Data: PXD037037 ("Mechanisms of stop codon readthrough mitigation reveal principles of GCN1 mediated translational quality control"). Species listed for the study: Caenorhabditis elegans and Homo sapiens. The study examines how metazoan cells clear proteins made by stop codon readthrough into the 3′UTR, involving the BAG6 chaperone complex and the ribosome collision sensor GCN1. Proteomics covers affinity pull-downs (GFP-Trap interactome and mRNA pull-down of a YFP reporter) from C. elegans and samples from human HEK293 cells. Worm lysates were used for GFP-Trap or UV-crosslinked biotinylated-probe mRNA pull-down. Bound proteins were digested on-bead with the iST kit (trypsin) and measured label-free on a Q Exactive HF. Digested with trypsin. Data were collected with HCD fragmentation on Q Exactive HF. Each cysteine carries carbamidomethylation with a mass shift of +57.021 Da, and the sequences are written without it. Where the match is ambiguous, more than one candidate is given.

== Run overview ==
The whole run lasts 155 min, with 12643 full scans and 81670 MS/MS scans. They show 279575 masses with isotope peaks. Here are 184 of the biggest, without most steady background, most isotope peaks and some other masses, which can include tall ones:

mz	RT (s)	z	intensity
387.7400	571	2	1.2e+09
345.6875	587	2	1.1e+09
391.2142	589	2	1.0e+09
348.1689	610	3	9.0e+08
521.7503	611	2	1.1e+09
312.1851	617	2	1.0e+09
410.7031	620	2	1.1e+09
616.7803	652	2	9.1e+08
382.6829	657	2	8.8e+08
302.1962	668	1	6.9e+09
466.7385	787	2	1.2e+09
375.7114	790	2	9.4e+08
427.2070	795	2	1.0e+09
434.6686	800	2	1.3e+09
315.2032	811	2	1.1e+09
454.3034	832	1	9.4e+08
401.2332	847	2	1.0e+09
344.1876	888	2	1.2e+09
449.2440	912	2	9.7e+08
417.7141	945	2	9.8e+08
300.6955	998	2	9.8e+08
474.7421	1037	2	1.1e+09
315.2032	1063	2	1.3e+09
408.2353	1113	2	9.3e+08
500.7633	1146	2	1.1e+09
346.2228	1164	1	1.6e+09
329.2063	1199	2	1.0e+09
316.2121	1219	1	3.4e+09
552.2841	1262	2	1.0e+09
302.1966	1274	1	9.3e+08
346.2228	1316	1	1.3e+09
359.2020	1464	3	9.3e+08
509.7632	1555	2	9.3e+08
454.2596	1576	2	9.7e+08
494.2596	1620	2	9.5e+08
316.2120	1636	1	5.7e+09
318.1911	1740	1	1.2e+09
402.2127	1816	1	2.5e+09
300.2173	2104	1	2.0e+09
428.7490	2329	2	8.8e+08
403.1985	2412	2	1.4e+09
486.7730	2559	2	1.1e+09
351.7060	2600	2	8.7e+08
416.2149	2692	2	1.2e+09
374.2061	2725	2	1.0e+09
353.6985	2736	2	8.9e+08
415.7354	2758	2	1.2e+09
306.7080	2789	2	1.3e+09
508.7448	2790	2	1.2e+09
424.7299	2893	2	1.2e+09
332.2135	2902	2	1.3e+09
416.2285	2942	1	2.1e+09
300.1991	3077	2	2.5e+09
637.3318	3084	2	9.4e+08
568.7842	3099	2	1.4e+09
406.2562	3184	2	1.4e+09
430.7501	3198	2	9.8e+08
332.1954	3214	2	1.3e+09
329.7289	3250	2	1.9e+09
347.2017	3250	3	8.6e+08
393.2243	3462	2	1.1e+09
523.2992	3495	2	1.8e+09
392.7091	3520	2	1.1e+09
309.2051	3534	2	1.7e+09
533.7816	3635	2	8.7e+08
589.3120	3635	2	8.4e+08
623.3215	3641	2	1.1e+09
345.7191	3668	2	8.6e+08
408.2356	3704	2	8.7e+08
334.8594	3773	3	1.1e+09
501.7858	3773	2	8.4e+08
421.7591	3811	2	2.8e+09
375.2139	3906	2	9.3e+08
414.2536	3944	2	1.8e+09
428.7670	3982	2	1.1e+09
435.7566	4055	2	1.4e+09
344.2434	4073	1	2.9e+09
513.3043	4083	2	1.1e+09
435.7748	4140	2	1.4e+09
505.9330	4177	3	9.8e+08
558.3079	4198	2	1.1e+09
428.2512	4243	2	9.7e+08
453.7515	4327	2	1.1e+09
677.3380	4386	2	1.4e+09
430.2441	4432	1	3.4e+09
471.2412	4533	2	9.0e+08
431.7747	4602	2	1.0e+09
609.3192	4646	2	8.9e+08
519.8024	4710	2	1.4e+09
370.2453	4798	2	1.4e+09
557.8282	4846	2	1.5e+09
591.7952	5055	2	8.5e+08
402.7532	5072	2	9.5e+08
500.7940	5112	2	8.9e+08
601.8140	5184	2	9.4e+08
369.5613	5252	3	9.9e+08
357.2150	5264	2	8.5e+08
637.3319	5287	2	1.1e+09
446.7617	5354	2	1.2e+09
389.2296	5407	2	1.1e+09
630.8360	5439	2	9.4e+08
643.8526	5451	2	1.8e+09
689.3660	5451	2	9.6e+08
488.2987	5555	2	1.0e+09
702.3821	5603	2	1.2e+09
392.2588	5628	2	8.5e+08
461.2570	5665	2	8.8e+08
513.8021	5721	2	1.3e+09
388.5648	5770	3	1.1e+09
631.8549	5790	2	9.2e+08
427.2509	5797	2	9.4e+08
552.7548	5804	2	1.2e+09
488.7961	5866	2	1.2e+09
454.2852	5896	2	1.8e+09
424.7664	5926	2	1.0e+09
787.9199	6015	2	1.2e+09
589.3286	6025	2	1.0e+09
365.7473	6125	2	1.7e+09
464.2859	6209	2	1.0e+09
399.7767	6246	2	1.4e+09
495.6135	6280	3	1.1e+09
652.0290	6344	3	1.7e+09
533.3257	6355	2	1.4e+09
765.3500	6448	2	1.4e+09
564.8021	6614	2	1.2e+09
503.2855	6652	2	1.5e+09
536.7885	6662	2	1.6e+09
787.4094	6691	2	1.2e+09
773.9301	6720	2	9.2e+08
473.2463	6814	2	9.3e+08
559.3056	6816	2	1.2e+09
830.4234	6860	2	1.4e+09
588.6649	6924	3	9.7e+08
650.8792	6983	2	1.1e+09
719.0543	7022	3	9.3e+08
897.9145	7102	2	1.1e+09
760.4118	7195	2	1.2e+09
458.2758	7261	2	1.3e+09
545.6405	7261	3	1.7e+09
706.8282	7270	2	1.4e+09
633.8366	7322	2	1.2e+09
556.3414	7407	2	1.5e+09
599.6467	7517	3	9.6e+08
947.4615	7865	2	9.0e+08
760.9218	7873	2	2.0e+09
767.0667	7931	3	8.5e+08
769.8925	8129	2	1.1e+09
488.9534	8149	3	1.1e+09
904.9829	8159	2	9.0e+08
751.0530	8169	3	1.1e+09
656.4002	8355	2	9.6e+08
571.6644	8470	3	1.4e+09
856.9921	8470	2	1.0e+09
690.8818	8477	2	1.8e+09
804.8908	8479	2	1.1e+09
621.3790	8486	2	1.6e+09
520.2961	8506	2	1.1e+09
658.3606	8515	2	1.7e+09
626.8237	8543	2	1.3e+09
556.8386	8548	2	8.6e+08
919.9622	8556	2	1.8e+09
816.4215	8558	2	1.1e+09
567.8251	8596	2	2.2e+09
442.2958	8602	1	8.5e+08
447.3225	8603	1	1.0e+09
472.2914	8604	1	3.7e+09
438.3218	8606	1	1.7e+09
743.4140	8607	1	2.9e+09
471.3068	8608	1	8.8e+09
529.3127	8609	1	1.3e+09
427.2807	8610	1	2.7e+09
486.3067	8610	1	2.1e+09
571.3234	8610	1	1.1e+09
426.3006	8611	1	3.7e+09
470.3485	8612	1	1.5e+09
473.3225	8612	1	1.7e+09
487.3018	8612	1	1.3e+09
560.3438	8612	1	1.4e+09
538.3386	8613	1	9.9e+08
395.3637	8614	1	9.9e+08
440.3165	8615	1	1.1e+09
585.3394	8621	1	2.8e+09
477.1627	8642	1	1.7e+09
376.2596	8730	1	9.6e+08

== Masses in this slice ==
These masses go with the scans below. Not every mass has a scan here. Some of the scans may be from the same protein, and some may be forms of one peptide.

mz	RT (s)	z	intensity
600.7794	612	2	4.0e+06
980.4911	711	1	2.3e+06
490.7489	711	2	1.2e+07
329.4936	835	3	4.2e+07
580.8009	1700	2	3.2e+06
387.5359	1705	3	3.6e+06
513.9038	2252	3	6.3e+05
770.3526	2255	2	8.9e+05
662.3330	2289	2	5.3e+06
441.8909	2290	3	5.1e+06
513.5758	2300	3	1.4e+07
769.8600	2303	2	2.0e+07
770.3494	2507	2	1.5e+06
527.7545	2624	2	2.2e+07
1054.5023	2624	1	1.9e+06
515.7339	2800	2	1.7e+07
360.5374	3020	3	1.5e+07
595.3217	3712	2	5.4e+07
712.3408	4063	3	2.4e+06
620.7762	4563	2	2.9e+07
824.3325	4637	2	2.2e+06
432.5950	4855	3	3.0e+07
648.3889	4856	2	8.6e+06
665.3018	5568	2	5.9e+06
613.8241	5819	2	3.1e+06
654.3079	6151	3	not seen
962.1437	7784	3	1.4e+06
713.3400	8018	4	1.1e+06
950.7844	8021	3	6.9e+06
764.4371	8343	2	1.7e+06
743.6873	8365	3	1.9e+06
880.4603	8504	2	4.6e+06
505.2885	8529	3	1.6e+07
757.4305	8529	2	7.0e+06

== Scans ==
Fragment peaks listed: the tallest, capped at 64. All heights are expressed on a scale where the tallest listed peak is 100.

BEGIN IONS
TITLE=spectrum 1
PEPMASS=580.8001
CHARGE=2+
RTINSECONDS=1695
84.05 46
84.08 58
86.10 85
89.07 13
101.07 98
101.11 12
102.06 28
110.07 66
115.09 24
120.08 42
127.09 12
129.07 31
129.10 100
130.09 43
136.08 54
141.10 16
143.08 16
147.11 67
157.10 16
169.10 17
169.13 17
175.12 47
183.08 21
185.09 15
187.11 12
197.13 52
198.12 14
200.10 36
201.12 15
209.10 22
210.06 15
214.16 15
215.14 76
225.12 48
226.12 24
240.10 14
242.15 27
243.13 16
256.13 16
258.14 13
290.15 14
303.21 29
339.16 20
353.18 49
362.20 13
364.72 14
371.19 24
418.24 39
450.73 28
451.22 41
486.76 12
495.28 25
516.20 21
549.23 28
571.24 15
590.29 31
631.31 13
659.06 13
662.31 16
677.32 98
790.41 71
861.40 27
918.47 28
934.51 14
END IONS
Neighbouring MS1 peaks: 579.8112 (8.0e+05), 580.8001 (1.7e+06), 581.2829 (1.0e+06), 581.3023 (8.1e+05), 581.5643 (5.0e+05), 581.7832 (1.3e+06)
Annotated peaks: y(1) at 147.11, y(2) at 303.21, y(3) at 418.24, y(5) at 590.29, y(6) at 677.32, y(6)++ at 339.16, y(7) at 790.41, y(8) at 918.47, b(2) at 243.13, b(3) at 371.19, y(1)-H2O at 129.10, y(1)-NH3 at 130.09, y(8)-H2O++ at 450.73, y(8)-NH3++ at 451.22, b(2)-H2O at 225.12, b(3)-H2O at 353.18, a(1) at 102.06, a(2) at 215.14, internal LS at 201.12, internal LQ-CO at 214.16, internal LQ at 242.15, internal LSG at 258.14, imm. E-H2O at 84.05, imm. K-NH3 at 84.08, imm. L/I at 86.10, imm. Q at 101.07, imm. K at 101.11
Candidates, best first:
1. ELQLSGDDRK, very high, 99%

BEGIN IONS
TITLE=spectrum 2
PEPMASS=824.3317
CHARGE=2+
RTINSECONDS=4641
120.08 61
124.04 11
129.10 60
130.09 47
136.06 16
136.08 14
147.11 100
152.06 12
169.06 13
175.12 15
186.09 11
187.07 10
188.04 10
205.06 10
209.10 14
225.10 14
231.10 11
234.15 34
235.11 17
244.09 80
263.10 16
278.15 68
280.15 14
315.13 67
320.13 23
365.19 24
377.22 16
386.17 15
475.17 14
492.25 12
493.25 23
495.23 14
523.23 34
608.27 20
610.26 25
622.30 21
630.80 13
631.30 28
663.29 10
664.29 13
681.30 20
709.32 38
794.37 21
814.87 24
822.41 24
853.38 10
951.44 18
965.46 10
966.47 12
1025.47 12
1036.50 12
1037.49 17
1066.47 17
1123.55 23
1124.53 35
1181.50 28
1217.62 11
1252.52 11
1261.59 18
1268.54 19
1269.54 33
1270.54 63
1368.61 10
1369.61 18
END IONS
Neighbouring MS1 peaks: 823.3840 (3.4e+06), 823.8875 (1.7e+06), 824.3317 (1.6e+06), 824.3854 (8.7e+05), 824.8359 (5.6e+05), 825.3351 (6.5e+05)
Annotated peaks: y(1) at 147.11, y(2) at 234.15, y(3) at 365.19, y(4) at 493.25, y(5) at 608.27, y(6) at 709.32, y(7) at 822.41, y(8) at 951.44, y(9) at 1066.47, y(10) at 1181.50, b(2) at 263.10, b(3) at 320.13, y(1)-H2O at 129.10, y(1)-NH3 at 130.09, a(2) at 235.11, imm. F at 120.08
Candidates, best first:
1. FDGM(ox)DDELTDQMSK, very high, 99%

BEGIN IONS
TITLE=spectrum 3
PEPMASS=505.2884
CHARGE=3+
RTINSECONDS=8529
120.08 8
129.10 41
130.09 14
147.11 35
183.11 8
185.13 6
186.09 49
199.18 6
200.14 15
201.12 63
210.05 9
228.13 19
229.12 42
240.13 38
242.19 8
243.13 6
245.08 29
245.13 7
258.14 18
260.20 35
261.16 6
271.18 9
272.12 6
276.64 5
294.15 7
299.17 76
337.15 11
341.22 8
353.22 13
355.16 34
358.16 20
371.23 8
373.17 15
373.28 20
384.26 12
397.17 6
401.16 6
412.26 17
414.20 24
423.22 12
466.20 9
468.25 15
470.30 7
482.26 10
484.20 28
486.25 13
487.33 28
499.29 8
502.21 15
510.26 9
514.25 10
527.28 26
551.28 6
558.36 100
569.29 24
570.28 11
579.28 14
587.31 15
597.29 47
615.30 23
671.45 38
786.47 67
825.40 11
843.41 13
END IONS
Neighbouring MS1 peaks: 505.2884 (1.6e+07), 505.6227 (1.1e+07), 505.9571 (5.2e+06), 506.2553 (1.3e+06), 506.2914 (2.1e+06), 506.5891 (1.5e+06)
Annotated peaks: y(1) at 147.11, y(2) at 260.20, y(3) at 373.28, y(4) at 487.33, y(5) at 558.36, y(6) at 671.45, y(7) at 786.47, b(2) at 258.14, b(3) at 373.17, b(4) at 502.21, b(5) at 615.30, b(7) at 843.41, y(1)-H2O at 129.10, y(1)-NH3 at 130.09, y(2)-H2O at 242.19, y(4)-NH3 at 470.30, b(2)-H2O at 240.13, b(3)-H2O at 355.16, b(4)-H2O at 484.20, b(5)-H2O at 597.29, b(7)-H2O at 825.40, a(5) at 587.31, parent-H2O+++ at 499.29, internal IA at 185.13, internal AN at 186.09, internal NL-CO at 200.14, internal LD-CO at 201.12, internal NL at 228.13, internal LD at 229.12, internal EL at 243.13, internal DE at 245.08, internal IAN at 299.17, internal NLL at 341.22, internal DEL at 358.16, internal IANL at 412.26, internal DIAN at 414.20, internal KDEL at 486.25
Candidates, best first:
1. EKDELLDIANLLK, very high, 99%

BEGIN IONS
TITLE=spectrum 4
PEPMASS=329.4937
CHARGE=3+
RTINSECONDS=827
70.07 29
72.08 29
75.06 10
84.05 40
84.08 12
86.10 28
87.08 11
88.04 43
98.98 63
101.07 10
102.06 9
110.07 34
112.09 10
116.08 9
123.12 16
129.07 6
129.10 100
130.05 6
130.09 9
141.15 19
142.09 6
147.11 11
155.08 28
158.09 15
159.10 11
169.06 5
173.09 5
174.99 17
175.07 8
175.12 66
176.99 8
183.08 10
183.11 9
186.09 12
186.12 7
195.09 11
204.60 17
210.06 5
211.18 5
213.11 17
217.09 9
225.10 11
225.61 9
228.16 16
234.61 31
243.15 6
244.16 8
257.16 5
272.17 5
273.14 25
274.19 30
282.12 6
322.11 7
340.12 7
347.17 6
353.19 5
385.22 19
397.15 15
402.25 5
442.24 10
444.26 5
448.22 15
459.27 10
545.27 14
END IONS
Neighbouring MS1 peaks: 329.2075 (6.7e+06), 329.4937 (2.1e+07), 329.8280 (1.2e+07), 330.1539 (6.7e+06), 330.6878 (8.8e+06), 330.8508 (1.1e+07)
Annotated peaks: no assignments
Candidates, best first: unassigned

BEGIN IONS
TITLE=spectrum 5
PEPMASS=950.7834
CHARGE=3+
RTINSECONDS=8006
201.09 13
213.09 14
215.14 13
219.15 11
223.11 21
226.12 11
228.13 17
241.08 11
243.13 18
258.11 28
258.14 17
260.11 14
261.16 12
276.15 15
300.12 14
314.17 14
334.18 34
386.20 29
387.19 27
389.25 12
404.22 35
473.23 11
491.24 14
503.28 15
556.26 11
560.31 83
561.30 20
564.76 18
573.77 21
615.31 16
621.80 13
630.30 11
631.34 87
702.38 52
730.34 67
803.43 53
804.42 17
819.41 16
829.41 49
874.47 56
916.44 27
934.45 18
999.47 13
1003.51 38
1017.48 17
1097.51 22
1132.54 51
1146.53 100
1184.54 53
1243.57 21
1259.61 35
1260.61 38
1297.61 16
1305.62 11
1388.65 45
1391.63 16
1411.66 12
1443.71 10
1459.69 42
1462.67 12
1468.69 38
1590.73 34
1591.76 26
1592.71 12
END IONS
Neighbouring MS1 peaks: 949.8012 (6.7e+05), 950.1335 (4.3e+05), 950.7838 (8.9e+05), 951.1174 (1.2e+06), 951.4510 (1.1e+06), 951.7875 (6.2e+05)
Annotated peaks: y(2) at 276.15, y(3) at 404.22, y(4) at 503.28, y(5) at 560.31, y(6) at 631.34, y(7) at 702.38, y(8) at 803.43, y(9) at 874.47, y(10) at 1003.51, y(11) at 1132.54, y(12) at 1260.61, y(13) at 1391.63, y(14) at 1462.67, b(5) at 615.31, b(6) at 730.34, b(7) at 829.41, b(8) at 916.44, b(9) at 1017.48, b(10) at 1146.53, b(10)++ at 573.77, b(11) at 1259.61, b(11)++ at 630.30, b(12) at 1388.65, b(13) at 1459.69, b(14) at 1590.73, y(2)-H2O at 258.14, y(3)-H2O at 386.20, y(3)-NH3 at 387.19, y(12)-NH3 at 1243.57, b(9)-H2O at 999.47, b(10)-H2O++ at 564.76, b(11)-NH3++ at 621.80, internal EA at 201.09, internal EI-CO at 215.14, internal VQ at 228.13, internal EI at 243.13, internal QE at 258.11, internal MQ at 260.11, internal IEA at 314.17
Candidates, best first:
1. LRDTEDVSTEIEAMQEEATAAGVQEK, very high, 99%

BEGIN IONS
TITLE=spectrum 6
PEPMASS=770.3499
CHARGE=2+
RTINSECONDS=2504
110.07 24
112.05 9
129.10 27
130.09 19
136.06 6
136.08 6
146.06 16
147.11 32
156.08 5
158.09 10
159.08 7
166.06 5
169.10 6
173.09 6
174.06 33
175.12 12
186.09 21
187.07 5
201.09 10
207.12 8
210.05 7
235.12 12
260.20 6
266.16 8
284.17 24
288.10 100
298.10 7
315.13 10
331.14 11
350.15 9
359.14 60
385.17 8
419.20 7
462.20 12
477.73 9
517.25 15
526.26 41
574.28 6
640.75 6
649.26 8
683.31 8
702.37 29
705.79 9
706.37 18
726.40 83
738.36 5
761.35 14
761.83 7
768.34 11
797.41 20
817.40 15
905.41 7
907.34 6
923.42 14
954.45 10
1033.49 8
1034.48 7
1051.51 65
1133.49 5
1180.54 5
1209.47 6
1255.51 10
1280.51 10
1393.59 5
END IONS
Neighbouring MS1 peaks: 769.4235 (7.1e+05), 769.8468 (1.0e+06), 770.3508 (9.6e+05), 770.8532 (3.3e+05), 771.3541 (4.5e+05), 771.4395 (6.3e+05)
Annotated peaks: y(1) at 147.11, y(2) at 260.20, b(3) at 419.20, b(5) at 649.26, b(7) at 907.34, b(10) at 1209.47, b(11) at 1280.51, b(11)++ at 640.75, b(12) at 1393.59, y(1)-H2O at 129.10, y(1)-NH3 at 130.09, parent-H2O++ at 761.35, parent-NH3++ at 761.83
Candidates, best first:
1. RFDDN(deam)EESTNAIK, moderate, 75%

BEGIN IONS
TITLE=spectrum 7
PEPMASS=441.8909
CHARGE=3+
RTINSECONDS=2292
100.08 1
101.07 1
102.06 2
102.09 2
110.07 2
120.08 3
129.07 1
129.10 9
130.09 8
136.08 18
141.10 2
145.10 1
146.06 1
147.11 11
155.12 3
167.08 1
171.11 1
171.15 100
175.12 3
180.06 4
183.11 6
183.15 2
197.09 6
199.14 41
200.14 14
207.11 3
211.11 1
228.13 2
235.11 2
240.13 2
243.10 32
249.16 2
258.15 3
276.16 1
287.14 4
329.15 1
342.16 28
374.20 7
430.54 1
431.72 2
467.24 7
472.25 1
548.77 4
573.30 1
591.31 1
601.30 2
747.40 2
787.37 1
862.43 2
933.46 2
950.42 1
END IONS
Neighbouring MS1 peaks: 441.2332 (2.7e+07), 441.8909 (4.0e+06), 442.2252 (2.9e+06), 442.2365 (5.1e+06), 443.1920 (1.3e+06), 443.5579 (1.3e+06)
Annotated peaks: y(1) at 147.11, y(2) at 276.16, y(6) at 747.40, y(6)++ at 374.20, y(7) at 862.43, y(7)++ at 431.72, y(8) at 933.46, y(8)++ at 467.24, y(9)++ at 548.77, b(2) at 228.13, y(1)-H2O at 129.10, y(1)-NH3 at 130.09, y(2)-H2O at 258.15, b(2)-NH3 at 211.11, a(2) at 200.14, internal SREV at 472.25, imm. E at 102.06, imm. Y at 136.08
Candidates, best first:
1. NLYADSREVEK, very high, 99%

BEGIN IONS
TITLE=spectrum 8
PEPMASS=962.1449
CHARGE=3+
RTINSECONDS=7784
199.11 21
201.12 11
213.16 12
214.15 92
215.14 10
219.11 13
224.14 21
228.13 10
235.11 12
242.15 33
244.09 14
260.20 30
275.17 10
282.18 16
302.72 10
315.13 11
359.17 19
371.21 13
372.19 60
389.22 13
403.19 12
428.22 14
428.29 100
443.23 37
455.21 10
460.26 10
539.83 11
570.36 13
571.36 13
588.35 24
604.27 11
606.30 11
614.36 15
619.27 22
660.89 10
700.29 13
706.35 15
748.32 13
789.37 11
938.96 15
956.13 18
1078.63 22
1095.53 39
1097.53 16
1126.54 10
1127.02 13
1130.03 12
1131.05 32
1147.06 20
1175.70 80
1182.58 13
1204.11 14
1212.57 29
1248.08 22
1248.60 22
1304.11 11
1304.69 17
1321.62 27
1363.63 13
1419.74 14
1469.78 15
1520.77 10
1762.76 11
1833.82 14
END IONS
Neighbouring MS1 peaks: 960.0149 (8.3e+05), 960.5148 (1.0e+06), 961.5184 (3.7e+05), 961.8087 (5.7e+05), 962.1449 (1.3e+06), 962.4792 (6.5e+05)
Annotated peaks: y(2) at 260.20, y(4) at 428.29, y(5) at 614.36, y(12) at 1469.78, y(15)++ at 938.96, y(18)++ at 1095.53, y(19)++ at 1131.05, y(20)++ at 1212.57, y(21)++ at 1248.08, y(22)++ at 1321.62, b(2) at 242.15, b(3) at 389.22, b(4) at 460.26, b(2)-H2O at 224.14, b(3)-H2O at 371.21, b(3)-NH3 at 372.19, b(4)-NH3 at 443.23, b(5)-NH3 at 606.30, b(19)-H2O++ at 1126.54, b(19)-NH3++ at 1127.02, b(22)-NH3++ at 1304.11, a(2) at 214.15, parent-NH3+++ at 956.13, internal VT at 201.12, internal FA at 219.11, internal AY at 235.11, internal PAL at 282.18
Candidates, best first:
1. QIFAYAGQQYEDNRVTQEQWPALK via the M+1 peak, high, 90%

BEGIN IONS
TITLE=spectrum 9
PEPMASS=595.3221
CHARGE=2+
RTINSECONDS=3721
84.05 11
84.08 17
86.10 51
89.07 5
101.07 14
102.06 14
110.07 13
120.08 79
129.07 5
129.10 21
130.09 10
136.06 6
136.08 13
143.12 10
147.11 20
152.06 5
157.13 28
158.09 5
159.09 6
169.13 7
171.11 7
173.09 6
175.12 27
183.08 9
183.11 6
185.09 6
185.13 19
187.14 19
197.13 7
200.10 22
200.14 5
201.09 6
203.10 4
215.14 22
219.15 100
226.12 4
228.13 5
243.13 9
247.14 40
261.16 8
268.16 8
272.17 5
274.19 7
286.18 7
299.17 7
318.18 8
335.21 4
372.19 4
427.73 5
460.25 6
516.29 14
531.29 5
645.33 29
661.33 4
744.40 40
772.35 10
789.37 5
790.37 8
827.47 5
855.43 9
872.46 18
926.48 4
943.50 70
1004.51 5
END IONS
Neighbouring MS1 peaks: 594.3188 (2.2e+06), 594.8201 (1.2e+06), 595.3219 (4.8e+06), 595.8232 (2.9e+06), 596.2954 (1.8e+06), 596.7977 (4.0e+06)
Annotated peaks: y(1) at 175.12, y(2) at 274.19, y(4) at 516.29, y(5) at 645.33, y(6) at 744.40, y(7) at 872.46, y(8) at 943.50, b(2) at 247.14, b(3) at 318.18, y(1)-NH3 at 158.09, y(7)-NH3 at 855.43, y(7)-H2O++ at 427.73, y(8)-NH3 at 926.48, a(2) at 219.15, internal VA-CO at 143.12, internal VA at 171.11, internal AQ at 200.10, internal QV-CO at 200.14, internal QV at 228.13, internal VAQ at 299.17, imm. E-H2O at 84.05, imm. Q at 101.07, imm. E at 102.06, imm. F at 120.08
Candidates, best first:
1. FVAQVENQVR, very high, 99%

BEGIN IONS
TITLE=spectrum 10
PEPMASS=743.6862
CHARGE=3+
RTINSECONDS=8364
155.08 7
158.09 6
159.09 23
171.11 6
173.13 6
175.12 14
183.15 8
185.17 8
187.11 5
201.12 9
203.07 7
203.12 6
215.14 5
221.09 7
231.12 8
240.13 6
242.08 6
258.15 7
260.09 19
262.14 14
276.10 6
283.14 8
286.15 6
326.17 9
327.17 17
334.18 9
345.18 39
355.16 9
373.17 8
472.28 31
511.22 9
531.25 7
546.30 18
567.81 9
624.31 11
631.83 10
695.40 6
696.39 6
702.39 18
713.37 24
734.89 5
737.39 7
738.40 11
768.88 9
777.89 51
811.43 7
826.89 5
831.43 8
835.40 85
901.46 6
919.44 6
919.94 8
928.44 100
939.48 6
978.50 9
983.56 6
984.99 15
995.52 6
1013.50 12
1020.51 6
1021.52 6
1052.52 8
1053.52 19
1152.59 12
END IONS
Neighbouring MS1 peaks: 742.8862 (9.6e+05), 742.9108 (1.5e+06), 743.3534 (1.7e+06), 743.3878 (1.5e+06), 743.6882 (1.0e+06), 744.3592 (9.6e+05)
Annotated peaks: y(1) at 175.12, y(6) at 546.30, y(8) at 702.39, y(9) at 831.43, y(10) at 978.50, y(11)++ at 567.81, y(12)++ at 631.83, y(13)++ at 713.37, y(14)++ at 777.89, y(15)++ at 835.40, y(16)++ at 928.44, y(17)++ at 984.99, y(18)++ at 1013.50, b(2) at 203.07, b(3) at 260.09, b(4) at 373.17, y(1)-NH3 at 158.09, y(14)-H2O++ at 768.88, y(15)-NH3++ at 826.89, y(16)-H2O++ at 919.44, y(16)-NH3++ at 919.94, b(3)-H2O at 242.08, b(4)-H2O at 355.16, a(4) at 345.18, internal GL at 171.11, internal VS at 187.11, imm. W at 159.09
Candidates, best first:
1. SN(deam)GLWDEYQRFEGVSGVAGR via the M+1 peak, high, 90%

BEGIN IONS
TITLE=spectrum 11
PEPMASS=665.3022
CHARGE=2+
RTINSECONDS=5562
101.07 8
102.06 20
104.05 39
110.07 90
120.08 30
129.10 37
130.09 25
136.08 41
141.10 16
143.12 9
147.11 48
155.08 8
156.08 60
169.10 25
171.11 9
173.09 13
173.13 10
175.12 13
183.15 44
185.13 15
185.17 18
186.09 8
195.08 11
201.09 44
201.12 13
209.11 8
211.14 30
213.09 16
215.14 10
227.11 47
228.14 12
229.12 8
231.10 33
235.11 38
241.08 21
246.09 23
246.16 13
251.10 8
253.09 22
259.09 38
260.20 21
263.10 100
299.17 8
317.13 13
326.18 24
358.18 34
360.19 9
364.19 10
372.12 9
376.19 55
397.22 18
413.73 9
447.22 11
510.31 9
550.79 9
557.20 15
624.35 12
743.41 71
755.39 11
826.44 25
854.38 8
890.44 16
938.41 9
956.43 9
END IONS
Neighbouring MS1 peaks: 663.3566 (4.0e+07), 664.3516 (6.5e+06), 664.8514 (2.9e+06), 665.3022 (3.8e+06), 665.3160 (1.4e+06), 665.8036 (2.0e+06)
Annotated peaks: y(1) at 156.08, y(2) at 227.11, y(3) at 326.18, y(4) at 397.22, y(5) at 510.31, y(6) at 624.35, y(7) at 755.39, y(8) at 826.44, b(2) at 259.09, y(2)-H2O at 209.11, b(2)-H2O at 241.08, b(3)-H2O at 372.12, b(5)-H2O at 557.20, a(1) at 102.06, a(2) at 231.10, internal NLA at 299.17, internal MNA at 317.13, imm. M at 104.05, imm. H at 110.07
Candidates, best first:
1. EEMNAMNLAVAH, very high, 99%

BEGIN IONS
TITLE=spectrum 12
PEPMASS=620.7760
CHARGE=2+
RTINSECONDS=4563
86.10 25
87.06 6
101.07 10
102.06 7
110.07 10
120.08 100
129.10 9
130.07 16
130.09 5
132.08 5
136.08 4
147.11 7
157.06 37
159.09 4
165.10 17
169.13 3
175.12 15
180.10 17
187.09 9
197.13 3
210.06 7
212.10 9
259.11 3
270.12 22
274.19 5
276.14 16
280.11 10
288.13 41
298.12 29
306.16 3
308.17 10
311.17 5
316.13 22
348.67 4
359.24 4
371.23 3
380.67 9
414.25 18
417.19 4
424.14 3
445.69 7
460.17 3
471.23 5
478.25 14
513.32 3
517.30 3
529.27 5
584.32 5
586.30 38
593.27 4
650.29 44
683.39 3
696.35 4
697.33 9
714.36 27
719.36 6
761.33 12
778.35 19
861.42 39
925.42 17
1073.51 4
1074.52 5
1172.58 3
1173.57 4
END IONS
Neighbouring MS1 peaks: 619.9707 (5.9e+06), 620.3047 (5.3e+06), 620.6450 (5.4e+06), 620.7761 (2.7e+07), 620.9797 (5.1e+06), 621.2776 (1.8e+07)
Annotated peaks: y(1) at 175.12, y(2) at 274.19, y(4) at 478.25, y(5) at 593.27, y(6) at 650.29, y(7) at 778.35, y(8) at 925.42, b(2) at 316.13, y(4)-CH4SO at 414.25, y(6)-CH4SO at 586.30, y(7)-CH4SO at 714.36, y(7)-NH3 at 761.33, y(7)-H2O++ at 380.67, y(8)-CH4SO at 861.42, b(2)-H2O at 298.12, a(1) at 102.06, a(2) at 288.13, internal FQ at 276.14, imm. Q at 101.07, imm. F at 120.08, imm. W at 159.09
Candidates, best first:
1. EWFQGDGM(ox)VR, very high, 99%

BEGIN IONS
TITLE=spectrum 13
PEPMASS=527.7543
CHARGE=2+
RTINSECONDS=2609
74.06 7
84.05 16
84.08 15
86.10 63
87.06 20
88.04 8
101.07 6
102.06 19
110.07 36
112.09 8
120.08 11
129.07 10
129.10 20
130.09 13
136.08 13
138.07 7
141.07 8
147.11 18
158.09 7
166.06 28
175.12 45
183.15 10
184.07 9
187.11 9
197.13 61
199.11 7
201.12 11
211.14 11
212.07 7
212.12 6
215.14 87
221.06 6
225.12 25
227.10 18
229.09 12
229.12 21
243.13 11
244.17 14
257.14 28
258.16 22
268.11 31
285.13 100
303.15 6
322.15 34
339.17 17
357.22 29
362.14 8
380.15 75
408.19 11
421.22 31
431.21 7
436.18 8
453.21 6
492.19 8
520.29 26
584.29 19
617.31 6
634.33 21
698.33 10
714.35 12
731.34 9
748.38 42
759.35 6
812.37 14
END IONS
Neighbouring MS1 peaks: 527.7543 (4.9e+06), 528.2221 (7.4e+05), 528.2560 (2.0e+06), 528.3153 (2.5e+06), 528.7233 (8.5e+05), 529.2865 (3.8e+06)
Annotated peaks: y(1) at 175.12, y(2) at 322.15, y(3) at 421.22, y(4) at 584.29, y(5) at 698.33, y(6) at 812.37, b(2) at 243.13, y(1)-NH3 at 158.09, y(2)-CH4SO at 258.16, y(3)-CH4SO at 357.22, y(4)-CH4SO at 520.29, y(5)-CH4SO at 634.33, y(6)-CH4SO at 748.38, b(2)-H2O at 225.12, b(3)-H2O at 339.17, b(4)-H2O at 453.21, a(1) at 102.06, a(2) at 215.14, imm. E-H2O at 84.05, imm. L/I at 86.10, imm. N at 87.06, imm. R-NH3 at 112.09, imm. Y at 136.08
Candidates, best first:
1. ELNNYVM(ox)R, very high, 99%

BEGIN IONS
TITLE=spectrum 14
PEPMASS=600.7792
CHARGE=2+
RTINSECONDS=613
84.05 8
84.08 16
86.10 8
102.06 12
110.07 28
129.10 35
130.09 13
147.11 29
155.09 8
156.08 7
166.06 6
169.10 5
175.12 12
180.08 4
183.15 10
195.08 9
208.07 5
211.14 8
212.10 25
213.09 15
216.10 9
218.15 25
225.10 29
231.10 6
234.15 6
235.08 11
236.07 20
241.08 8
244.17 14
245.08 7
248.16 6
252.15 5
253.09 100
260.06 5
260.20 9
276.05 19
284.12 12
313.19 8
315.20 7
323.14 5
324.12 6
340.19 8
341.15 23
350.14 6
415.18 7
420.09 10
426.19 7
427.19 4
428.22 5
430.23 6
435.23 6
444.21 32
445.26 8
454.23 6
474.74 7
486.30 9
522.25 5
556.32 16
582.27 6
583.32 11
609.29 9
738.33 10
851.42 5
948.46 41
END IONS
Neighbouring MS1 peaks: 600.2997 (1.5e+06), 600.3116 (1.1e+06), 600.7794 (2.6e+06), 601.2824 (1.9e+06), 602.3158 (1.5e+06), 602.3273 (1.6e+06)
Annotated peaks: y(1) at 147.11, y(2) at 234.15, y(4) at 435.23, y(5) at 522.25, y(6) at 609.29, y(7) at 738.33, y(8) at 851.42, y(9) at 948.46, y(9)++ at 474.74, b(2) at 253.09, b(3) at 350.14, b(8)++ at 427.19, y(1)-H2O at 129.10, y(1)-NH3 at 130.09, b(2)-H2O at 235.08, a(2) at 225.10, internal PLE at 340.19, imm. E-H2O at 84.05, imm. K-NH3 at 84.08, imm. L/I at 86.10, imm. E at 102.06, imm. H at 110.07
Candidates, best first:
1. DHPLESSSNSK, very high, 99%

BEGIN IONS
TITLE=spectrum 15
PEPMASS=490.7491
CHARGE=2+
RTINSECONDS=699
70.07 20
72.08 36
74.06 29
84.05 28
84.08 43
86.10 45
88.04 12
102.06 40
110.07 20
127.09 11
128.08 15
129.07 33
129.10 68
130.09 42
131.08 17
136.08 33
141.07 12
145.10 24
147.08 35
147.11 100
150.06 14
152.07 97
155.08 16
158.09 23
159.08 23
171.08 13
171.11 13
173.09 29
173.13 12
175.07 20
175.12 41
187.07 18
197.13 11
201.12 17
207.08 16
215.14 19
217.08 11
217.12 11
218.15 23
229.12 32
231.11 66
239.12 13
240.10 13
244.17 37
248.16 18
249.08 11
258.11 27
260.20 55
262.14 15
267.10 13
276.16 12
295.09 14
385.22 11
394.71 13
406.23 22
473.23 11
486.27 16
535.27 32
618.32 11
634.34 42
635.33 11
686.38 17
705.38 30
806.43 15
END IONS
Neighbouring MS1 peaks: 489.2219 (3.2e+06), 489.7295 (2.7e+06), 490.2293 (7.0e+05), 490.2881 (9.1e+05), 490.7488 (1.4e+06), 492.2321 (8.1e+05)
Annotated peaks: y(1) at 147.11, y(2) at 218.15, y(4) at 406.23, y(5) at 535.27, y(6) at 634.34, y(7) at 705.38, y(8) at 806.43, b(2) at 175.07, y(1)-H2O at 129.10, y(1)-NH3 at 130.09, y(2)-NH3 at 201.12, y(8)-H2O++ at 394.71, b(3)-H2O at 258.11, a(2) at 147.08, imm. V at 72.08, imm. T at 74.06, imm. E-H2O at 84.05, imm. K-NH3 at 84.08, imm. E at 102.06
Candidates, best first:
1. SSTAVESTAK, very high, 99%

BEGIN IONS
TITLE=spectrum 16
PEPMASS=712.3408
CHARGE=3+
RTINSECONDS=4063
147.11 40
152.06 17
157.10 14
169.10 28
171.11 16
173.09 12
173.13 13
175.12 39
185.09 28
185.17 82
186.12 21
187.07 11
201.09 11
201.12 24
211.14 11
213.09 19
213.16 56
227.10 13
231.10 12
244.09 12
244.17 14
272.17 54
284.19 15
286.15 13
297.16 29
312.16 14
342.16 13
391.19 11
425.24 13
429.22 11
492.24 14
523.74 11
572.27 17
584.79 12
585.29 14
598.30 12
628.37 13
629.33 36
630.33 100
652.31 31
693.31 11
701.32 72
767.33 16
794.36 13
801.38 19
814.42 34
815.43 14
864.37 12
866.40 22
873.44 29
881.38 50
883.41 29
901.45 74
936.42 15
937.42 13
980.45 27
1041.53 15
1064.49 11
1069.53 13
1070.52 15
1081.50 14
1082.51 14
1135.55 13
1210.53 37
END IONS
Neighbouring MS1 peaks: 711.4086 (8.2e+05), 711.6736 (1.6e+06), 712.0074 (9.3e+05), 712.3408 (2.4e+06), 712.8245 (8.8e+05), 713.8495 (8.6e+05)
Annotated peaks: y(1) at 147.11, y(5) at 693.31, y(6) at 794.36, y(8) at 936.42, y(9) at 1064.49, b(5) at 572.27, b(6) at 701.32, b(7) at 814.42, b(8) at 901.45, b(10) at 1069.53, y(9)-H2O++ at 523.74, y(18)-NH3++ at 980.45, b(6)-H2O++ at 342.16, b(8)-H2O at 883.41, a(10) at 1041.53, internal PAQ at 297.16
Candidates, best first:
1. RDAQTELSPAQAATHDFM(ox)K via the M+2 peak, high, 90%
2. RDAQTELSPAQAATH(ox)DFMK via the M+2 peak, very low, 5%

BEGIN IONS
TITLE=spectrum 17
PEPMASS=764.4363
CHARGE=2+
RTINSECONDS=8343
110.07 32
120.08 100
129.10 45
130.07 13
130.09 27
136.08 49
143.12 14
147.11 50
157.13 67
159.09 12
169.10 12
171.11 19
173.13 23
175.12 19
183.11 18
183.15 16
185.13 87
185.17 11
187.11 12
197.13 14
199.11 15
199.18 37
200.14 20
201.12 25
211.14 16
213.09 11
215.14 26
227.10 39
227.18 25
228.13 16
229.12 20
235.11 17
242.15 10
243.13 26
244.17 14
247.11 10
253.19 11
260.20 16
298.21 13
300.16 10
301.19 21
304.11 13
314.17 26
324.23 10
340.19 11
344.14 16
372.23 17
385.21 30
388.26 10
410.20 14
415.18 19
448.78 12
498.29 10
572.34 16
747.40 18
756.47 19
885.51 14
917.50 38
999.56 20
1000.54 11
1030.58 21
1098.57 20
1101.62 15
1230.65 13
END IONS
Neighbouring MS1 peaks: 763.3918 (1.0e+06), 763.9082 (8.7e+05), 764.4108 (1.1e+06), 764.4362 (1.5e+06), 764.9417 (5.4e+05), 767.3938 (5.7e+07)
Annotated peaks: y(1) at 147.11, y(2) at 260.20, y(3) at 388.26, y(6) at 747.40, y(8) at 917.50, y(9) at 1030.58, y(10) at 1101.62, y(11) at 1230.65, b(2) at 185.13, b(3) at 298.21, b(5) at 498.29, y(1)-H2O at 129.10, y(1)-NH3 at 130.09, a(2) at 157.13, internal ALG at 242.15, internal AIE at 314.17, internal AIEA at 385.21
Candidates, best first:
1. IAIEALGLTEEQLK, very high, 99%

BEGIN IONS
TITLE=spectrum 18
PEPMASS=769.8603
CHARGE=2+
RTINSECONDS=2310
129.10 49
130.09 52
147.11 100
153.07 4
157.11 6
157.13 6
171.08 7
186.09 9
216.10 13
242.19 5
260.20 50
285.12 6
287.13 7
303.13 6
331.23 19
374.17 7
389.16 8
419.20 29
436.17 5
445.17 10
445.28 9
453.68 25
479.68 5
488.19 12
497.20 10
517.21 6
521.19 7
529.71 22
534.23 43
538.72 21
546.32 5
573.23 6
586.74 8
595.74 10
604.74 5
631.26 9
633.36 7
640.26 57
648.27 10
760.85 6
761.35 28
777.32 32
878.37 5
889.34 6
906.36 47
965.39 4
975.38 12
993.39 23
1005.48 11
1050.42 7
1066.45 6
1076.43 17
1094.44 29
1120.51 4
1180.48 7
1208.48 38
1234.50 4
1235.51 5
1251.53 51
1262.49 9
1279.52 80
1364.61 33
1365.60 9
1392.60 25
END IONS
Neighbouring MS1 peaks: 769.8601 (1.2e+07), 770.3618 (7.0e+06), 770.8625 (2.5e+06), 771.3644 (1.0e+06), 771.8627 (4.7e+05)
Annotated peaks: y(1) at 147.11, y(2) at 260.20, y(3) at 331.23, y(4) at 445.28, y(5) at 546.32, y(6) at 633.36, y(9) at 1005.48, y(10) at 1120.51, b(3) at 419.20, b(4) at 534.23, b(5) at 648.27, b(6) at 777.32, b(6)++ at 389.16, b(7) at 906.36, b(7)++ at 453.68, b(8) at 993.39, b(8)++ at 497.20, b(9) at 1094.44, b(10) at 1208.48, b(10)++ at 604.74, b(11) at 1279.52, b(11)++ at 640.26, b(12) at 1392.60, y(1)-H2O at 129.10, y(1)-NH3 at 130.09, y(2)-H2O at 242.19, b(4)-NH3 at 517.21, b(7)-NH3 at 889.34, b(7)-NH3++ at 445.17, b(8)-H2O at 975.38, b(8)-H2O++ at 488.19, b(9)-H2O at 1076.43, b(9)-H2O++ at 538.72, b(10)-H2O++ at 595.74, b(11)-NH3 at 1262.49, a(7) at 878.37, a(8) at 965.39, a(11) at 1251.53, a(12) at 1364.61, parent-H2O++ at 760.85, parent-NH3++ at 761.35, internal NA at 186.09, internal TN at 216.10, internal STN-H2O at 285.12, internal TNA at 287.13, internal STN at 303.13, internal STNA at 374.17
Candidates, best first:
1. RFDDNEESTNAIK, very high, 99%

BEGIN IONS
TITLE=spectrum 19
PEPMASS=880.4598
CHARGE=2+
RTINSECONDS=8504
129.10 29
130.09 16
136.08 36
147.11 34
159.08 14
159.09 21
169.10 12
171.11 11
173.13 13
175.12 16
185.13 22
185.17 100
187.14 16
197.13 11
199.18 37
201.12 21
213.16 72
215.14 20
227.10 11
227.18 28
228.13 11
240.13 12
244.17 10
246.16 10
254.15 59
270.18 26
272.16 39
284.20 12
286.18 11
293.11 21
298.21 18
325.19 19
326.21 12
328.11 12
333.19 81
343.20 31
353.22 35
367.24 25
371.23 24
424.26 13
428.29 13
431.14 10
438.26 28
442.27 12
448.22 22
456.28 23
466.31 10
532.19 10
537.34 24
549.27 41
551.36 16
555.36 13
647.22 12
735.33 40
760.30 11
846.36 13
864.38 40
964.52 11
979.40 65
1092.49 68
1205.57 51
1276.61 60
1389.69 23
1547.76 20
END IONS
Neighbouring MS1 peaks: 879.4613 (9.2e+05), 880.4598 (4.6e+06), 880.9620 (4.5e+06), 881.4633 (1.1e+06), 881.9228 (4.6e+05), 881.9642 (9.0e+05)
Annotated peaks: y(1) at 147.11, y(2) at 333.19, y(3) at 448.22, y(4) at 549.27, y(6) at 735.33, y(7) at 864.38, y(8) at 979.40, y(9) at 1092.49, y(10) at 1205.57, y(11) at 1276.61, y(12) at 1389.69, y(14) at 1547.76, b(2) at 213.16, b(3) at 270.18, b(4) at 371.23, b(6) at 555.36, y(1)-H2O at 129.10, y(1)-NH3 at 130.09, y(7)-H2O at 846.36, b(4)-H2O at 353.22, b(5)-H2O at 466.31, b(6)-H2O at 537.34, a(2) at 185.17, internal GT at 159.08, internal LG at 171.11, internal LA at 185.13, internal TL-CO at 187.14, internal TL-H2O at 197.13, internal LI-CO at 199.18, internal TL at 215.14, internal LI at 227.18, internal LGT-H2O at 254.15, internal LGT at 272.16, internal TLA at 286.18, internal LAL at 298.21, internal GTLA at 343.20, internal DEGE at 431.14, imm. W at 159.09
Candidates, best first:
1. VLGTLALIDEGETDWK, very high, 99%

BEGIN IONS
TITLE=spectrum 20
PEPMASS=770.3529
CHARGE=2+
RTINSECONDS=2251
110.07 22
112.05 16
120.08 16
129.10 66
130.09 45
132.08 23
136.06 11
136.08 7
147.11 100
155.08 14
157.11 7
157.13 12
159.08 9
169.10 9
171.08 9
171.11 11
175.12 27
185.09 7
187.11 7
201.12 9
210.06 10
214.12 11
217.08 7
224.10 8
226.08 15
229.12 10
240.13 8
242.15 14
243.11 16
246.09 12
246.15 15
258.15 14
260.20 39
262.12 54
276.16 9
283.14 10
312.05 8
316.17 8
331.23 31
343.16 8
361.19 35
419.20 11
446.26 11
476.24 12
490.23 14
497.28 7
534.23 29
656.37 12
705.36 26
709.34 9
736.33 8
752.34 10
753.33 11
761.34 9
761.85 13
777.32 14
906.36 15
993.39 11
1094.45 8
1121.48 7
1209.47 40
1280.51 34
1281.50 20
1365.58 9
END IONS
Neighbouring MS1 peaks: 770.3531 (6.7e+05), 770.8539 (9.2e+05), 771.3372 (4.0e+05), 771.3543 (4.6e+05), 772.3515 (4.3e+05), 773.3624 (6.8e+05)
Relative to scan 18, the neutral mass is about 0.99 Da heavier. The peaks in common include scan 18's b(4), b(6), b(7), b(8), b(9), y(1), y(2) and y(3). Moved by the same mass: that scan's b(10) to 1209.47, b(11) to 1280.51, y(4) to 446.26.
Annotated peaks: y(1) at 147.11, y(2) at 260.20, y(3) at 331.23, y(4) at 446.26, b(3) at 419.20, b(4) at 534.23, b(6) at 777.32, b(7) at 906.36, b(8) at 993.39, b(9) at 1094.45, b(10) at 1209.47, b(11) at 1280.51, y(1)-H2O at 129.10, y(1)-NH3 at 130.09, y(12)-H2O at 1365.58, parent-H2O++ at 761.34, imm. F at 120.08, parent-H2O++ M+1 at 761.85
Candidates, best first:
1. RFDDNEESTN(deam)AIK, very high, 99%

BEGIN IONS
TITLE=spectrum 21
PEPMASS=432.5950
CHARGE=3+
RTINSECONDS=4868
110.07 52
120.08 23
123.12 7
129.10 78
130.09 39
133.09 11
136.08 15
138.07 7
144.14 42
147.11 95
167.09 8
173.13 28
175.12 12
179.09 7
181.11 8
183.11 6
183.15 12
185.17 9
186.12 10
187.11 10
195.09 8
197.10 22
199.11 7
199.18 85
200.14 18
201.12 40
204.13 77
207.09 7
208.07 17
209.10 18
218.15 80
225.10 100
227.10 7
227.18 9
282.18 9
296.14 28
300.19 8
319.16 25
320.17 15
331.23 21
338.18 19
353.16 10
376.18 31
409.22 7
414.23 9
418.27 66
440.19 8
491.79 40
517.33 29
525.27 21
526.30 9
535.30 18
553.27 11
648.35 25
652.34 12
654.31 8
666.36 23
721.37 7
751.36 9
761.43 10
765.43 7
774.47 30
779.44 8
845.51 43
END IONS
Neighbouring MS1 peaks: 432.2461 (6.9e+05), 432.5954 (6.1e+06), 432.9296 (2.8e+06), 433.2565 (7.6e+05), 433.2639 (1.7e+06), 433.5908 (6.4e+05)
Annotated peaks: y(1) at 147.11, y(2) at 218.15, y(3) at 331.23, y(4) at 418.27, y(5) at 517.33, y(8) at 774.47, y(9) at 845.51, y(10)++ at 491.79, y(11)++ at 535.30, b(2) at 227.18, b(7) at 666.36, b(8) at 779.44, y(1)-H2O at 129.10, y(1)-NH3 at 130.09, y(2)-H2O at 200.14, y(2)-NH3 at 201.12, y(11)-H2O++ at 526.30, b(7)-H2O at 648.35, b(8)-H2O at 761.43, a(2) at 199.18, internal HA-CO at 181.11, internal VS at 187.11, internal SH-CO at 197.10, internal SH-H2O at 207.09, internal HA at 209.10, internal SH at 225.10, internal SLV-H2O at 282.18, internal SHA at 296.14, internal SLV at 300.19, internal ISH-H2O at 320.17, internal ISH at 338.18, internal SHAG at 353.16, internal ISHA at 409.22, imm. H at 110.07
Candidates, best first:
1. LISHAGSLVSLAK, very high, 99%

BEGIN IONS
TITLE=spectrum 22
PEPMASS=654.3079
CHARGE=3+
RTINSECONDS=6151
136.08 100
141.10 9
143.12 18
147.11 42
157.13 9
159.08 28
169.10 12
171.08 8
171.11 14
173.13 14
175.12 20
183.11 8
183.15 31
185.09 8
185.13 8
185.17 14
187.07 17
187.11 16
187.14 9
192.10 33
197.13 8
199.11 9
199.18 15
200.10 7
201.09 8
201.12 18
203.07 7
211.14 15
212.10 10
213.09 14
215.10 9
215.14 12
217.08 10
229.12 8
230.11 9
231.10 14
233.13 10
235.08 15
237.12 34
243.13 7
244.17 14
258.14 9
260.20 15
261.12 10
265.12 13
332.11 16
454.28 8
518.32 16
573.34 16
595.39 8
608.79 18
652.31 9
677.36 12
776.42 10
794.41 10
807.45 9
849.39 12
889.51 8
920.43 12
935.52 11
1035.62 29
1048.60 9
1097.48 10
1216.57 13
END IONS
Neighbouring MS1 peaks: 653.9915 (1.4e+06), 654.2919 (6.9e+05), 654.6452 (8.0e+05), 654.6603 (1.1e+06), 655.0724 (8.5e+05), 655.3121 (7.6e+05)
Annotated peaks: y(1) at 147.11, y(7) at 849.39, y(8) at 920.43, y(11) at 1216.57, y(11)++ at 608.79, y(12)++ at 652.31, b(2) at 187.07, a(2) at 159.08
Candidates, best first:
1. DAQTELSPAQAATHDFMK, high, 90%

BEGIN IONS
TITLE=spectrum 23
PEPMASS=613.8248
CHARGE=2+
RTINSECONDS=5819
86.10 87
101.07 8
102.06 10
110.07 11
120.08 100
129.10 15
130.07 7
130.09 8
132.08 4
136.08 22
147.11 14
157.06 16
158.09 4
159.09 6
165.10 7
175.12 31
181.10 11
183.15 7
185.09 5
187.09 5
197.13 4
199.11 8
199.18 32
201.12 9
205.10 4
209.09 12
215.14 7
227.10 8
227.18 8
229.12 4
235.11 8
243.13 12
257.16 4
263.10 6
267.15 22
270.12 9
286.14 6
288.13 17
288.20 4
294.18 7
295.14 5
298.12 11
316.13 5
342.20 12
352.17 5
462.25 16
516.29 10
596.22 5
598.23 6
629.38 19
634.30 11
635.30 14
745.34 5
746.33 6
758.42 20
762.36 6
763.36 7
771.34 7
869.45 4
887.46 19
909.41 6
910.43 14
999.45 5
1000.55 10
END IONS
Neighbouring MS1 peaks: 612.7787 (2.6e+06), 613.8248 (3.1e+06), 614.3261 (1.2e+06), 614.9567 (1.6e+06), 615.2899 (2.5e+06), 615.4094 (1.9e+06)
Annotated peaks: y(1) at 175.12, y(2) at 288.20, y(4) at 516.29, y(5) at 629.38, y(6) at 758.42, y(7) at 887.46, y(8) at 1000.55, b(2) at 227.10, y(1)-NH3 at 158.09, y(7)-H2O at 869.45, b(2)-H2O at 209.09, a(1) at 102.06, a(2) at 199.11, imm. L/I at 86.10
Candidates, best first:
1. EPLEELNNLR, very high, 99%

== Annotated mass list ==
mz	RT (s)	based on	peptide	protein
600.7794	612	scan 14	DHPLESSSNSK	uba-5
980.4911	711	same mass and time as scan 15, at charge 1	SSTAVESTAK	F27D4.4
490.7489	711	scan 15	SSTAVESTAK	F27D4.4
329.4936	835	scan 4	no label	-
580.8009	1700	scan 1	ELQLSGDDRK	C26B2.7
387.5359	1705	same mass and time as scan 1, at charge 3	ELQLSGDDRK	C26B2.7
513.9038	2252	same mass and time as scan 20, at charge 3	RFDDNEESTN(deam)AIK	nol-58
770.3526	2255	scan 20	RFDDNEESTN(deam)AIK	nol-58
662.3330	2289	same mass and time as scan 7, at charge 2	NLYADSREVEK	F27D4.4
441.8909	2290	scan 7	NLYADSREVEK	F27D4.4
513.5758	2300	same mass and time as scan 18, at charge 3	RFDDNEESTNAIK	nol-58
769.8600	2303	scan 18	RFDDNEESTNAIK	nol-58
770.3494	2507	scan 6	RFDDN(deam)EESTNAIK (uncertain)	nol-58, if the peptide is right
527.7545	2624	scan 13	ELNNYVM(ox)R	nol-58
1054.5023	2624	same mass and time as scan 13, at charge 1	ELNNYVM(ox)R	nol-58
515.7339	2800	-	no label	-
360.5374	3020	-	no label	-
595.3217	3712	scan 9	FVAQVENQVR	F27D4.4
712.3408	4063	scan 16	RDAQTELSPAQAATHDFM(ox)K via the M+2 peak (site uncertain)	uba-5
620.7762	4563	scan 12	EWFQGDGM(ox)VR	msp-32 (or a close relative)
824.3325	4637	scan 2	FDGM(ox)DDELTDQMSK	F27D4.4
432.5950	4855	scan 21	LISHAGSLVSLAK	nol-58
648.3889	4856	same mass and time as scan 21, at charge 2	LISHAGSLVSLAK	nol-58
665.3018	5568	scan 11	EEMNAMNLAVAH	nol-58
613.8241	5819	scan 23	EPLEELNNLR	hcp-1
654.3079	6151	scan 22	DAQTELSPAQAATHDFMK	uba-5
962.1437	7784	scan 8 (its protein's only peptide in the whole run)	QIFAYAGQQYEDNRVTQEQWPALK via the M+1 peak	gst-5 (rests on one peptide)
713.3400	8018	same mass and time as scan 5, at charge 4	LRDTEDVSTEIEAMQEEATAAGVQEK	fgt-1 (or a close relative)
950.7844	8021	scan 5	LRDTEDVSTEIEAMQEEATAAGVQEK	fgt-1 (or a close relative)
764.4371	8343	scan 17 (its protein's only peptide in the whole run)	IAIEALGLTEEQLK	fre-1 (rests on one peptide)
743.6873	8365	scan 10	SN(deam)GLWDEYQRFEGVSGVAGR via the M+1 peak	col-160
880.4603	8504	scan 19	VLGTLALIDEGETDWK	pyp-1
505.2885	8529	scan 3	EKDELLDIANLLK	F27D4.4
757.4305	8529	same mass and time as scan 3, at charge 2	EKDELLDIANLLK	F27D4.4

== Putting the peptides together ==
- Scans 2, 3, 7, 9 and 15: 5 peptides of Zinc finger CCCH domain-containing protein 15 homolog (F27D4.4, Q93618). These scans cover residues 39-48, 67-79, 126-136 and 325-348 of its 374 residues.
- Scans 11, 13, 18, 20 and 21: 4 peptides of Nop domain-containing protein (nol-58, O45012). These scans cover residues 131-142, 173-180, 296-308 and 439-451 of its 487 residues. Scan 6 may belong here too.
- Scans 14, 16 and 22: 3 peptides of Ubiquitin-like modifier-activating enzyme 5 (uba-5, P91430). These scans cover residues 26-36 and 386-404 of its 419 residues.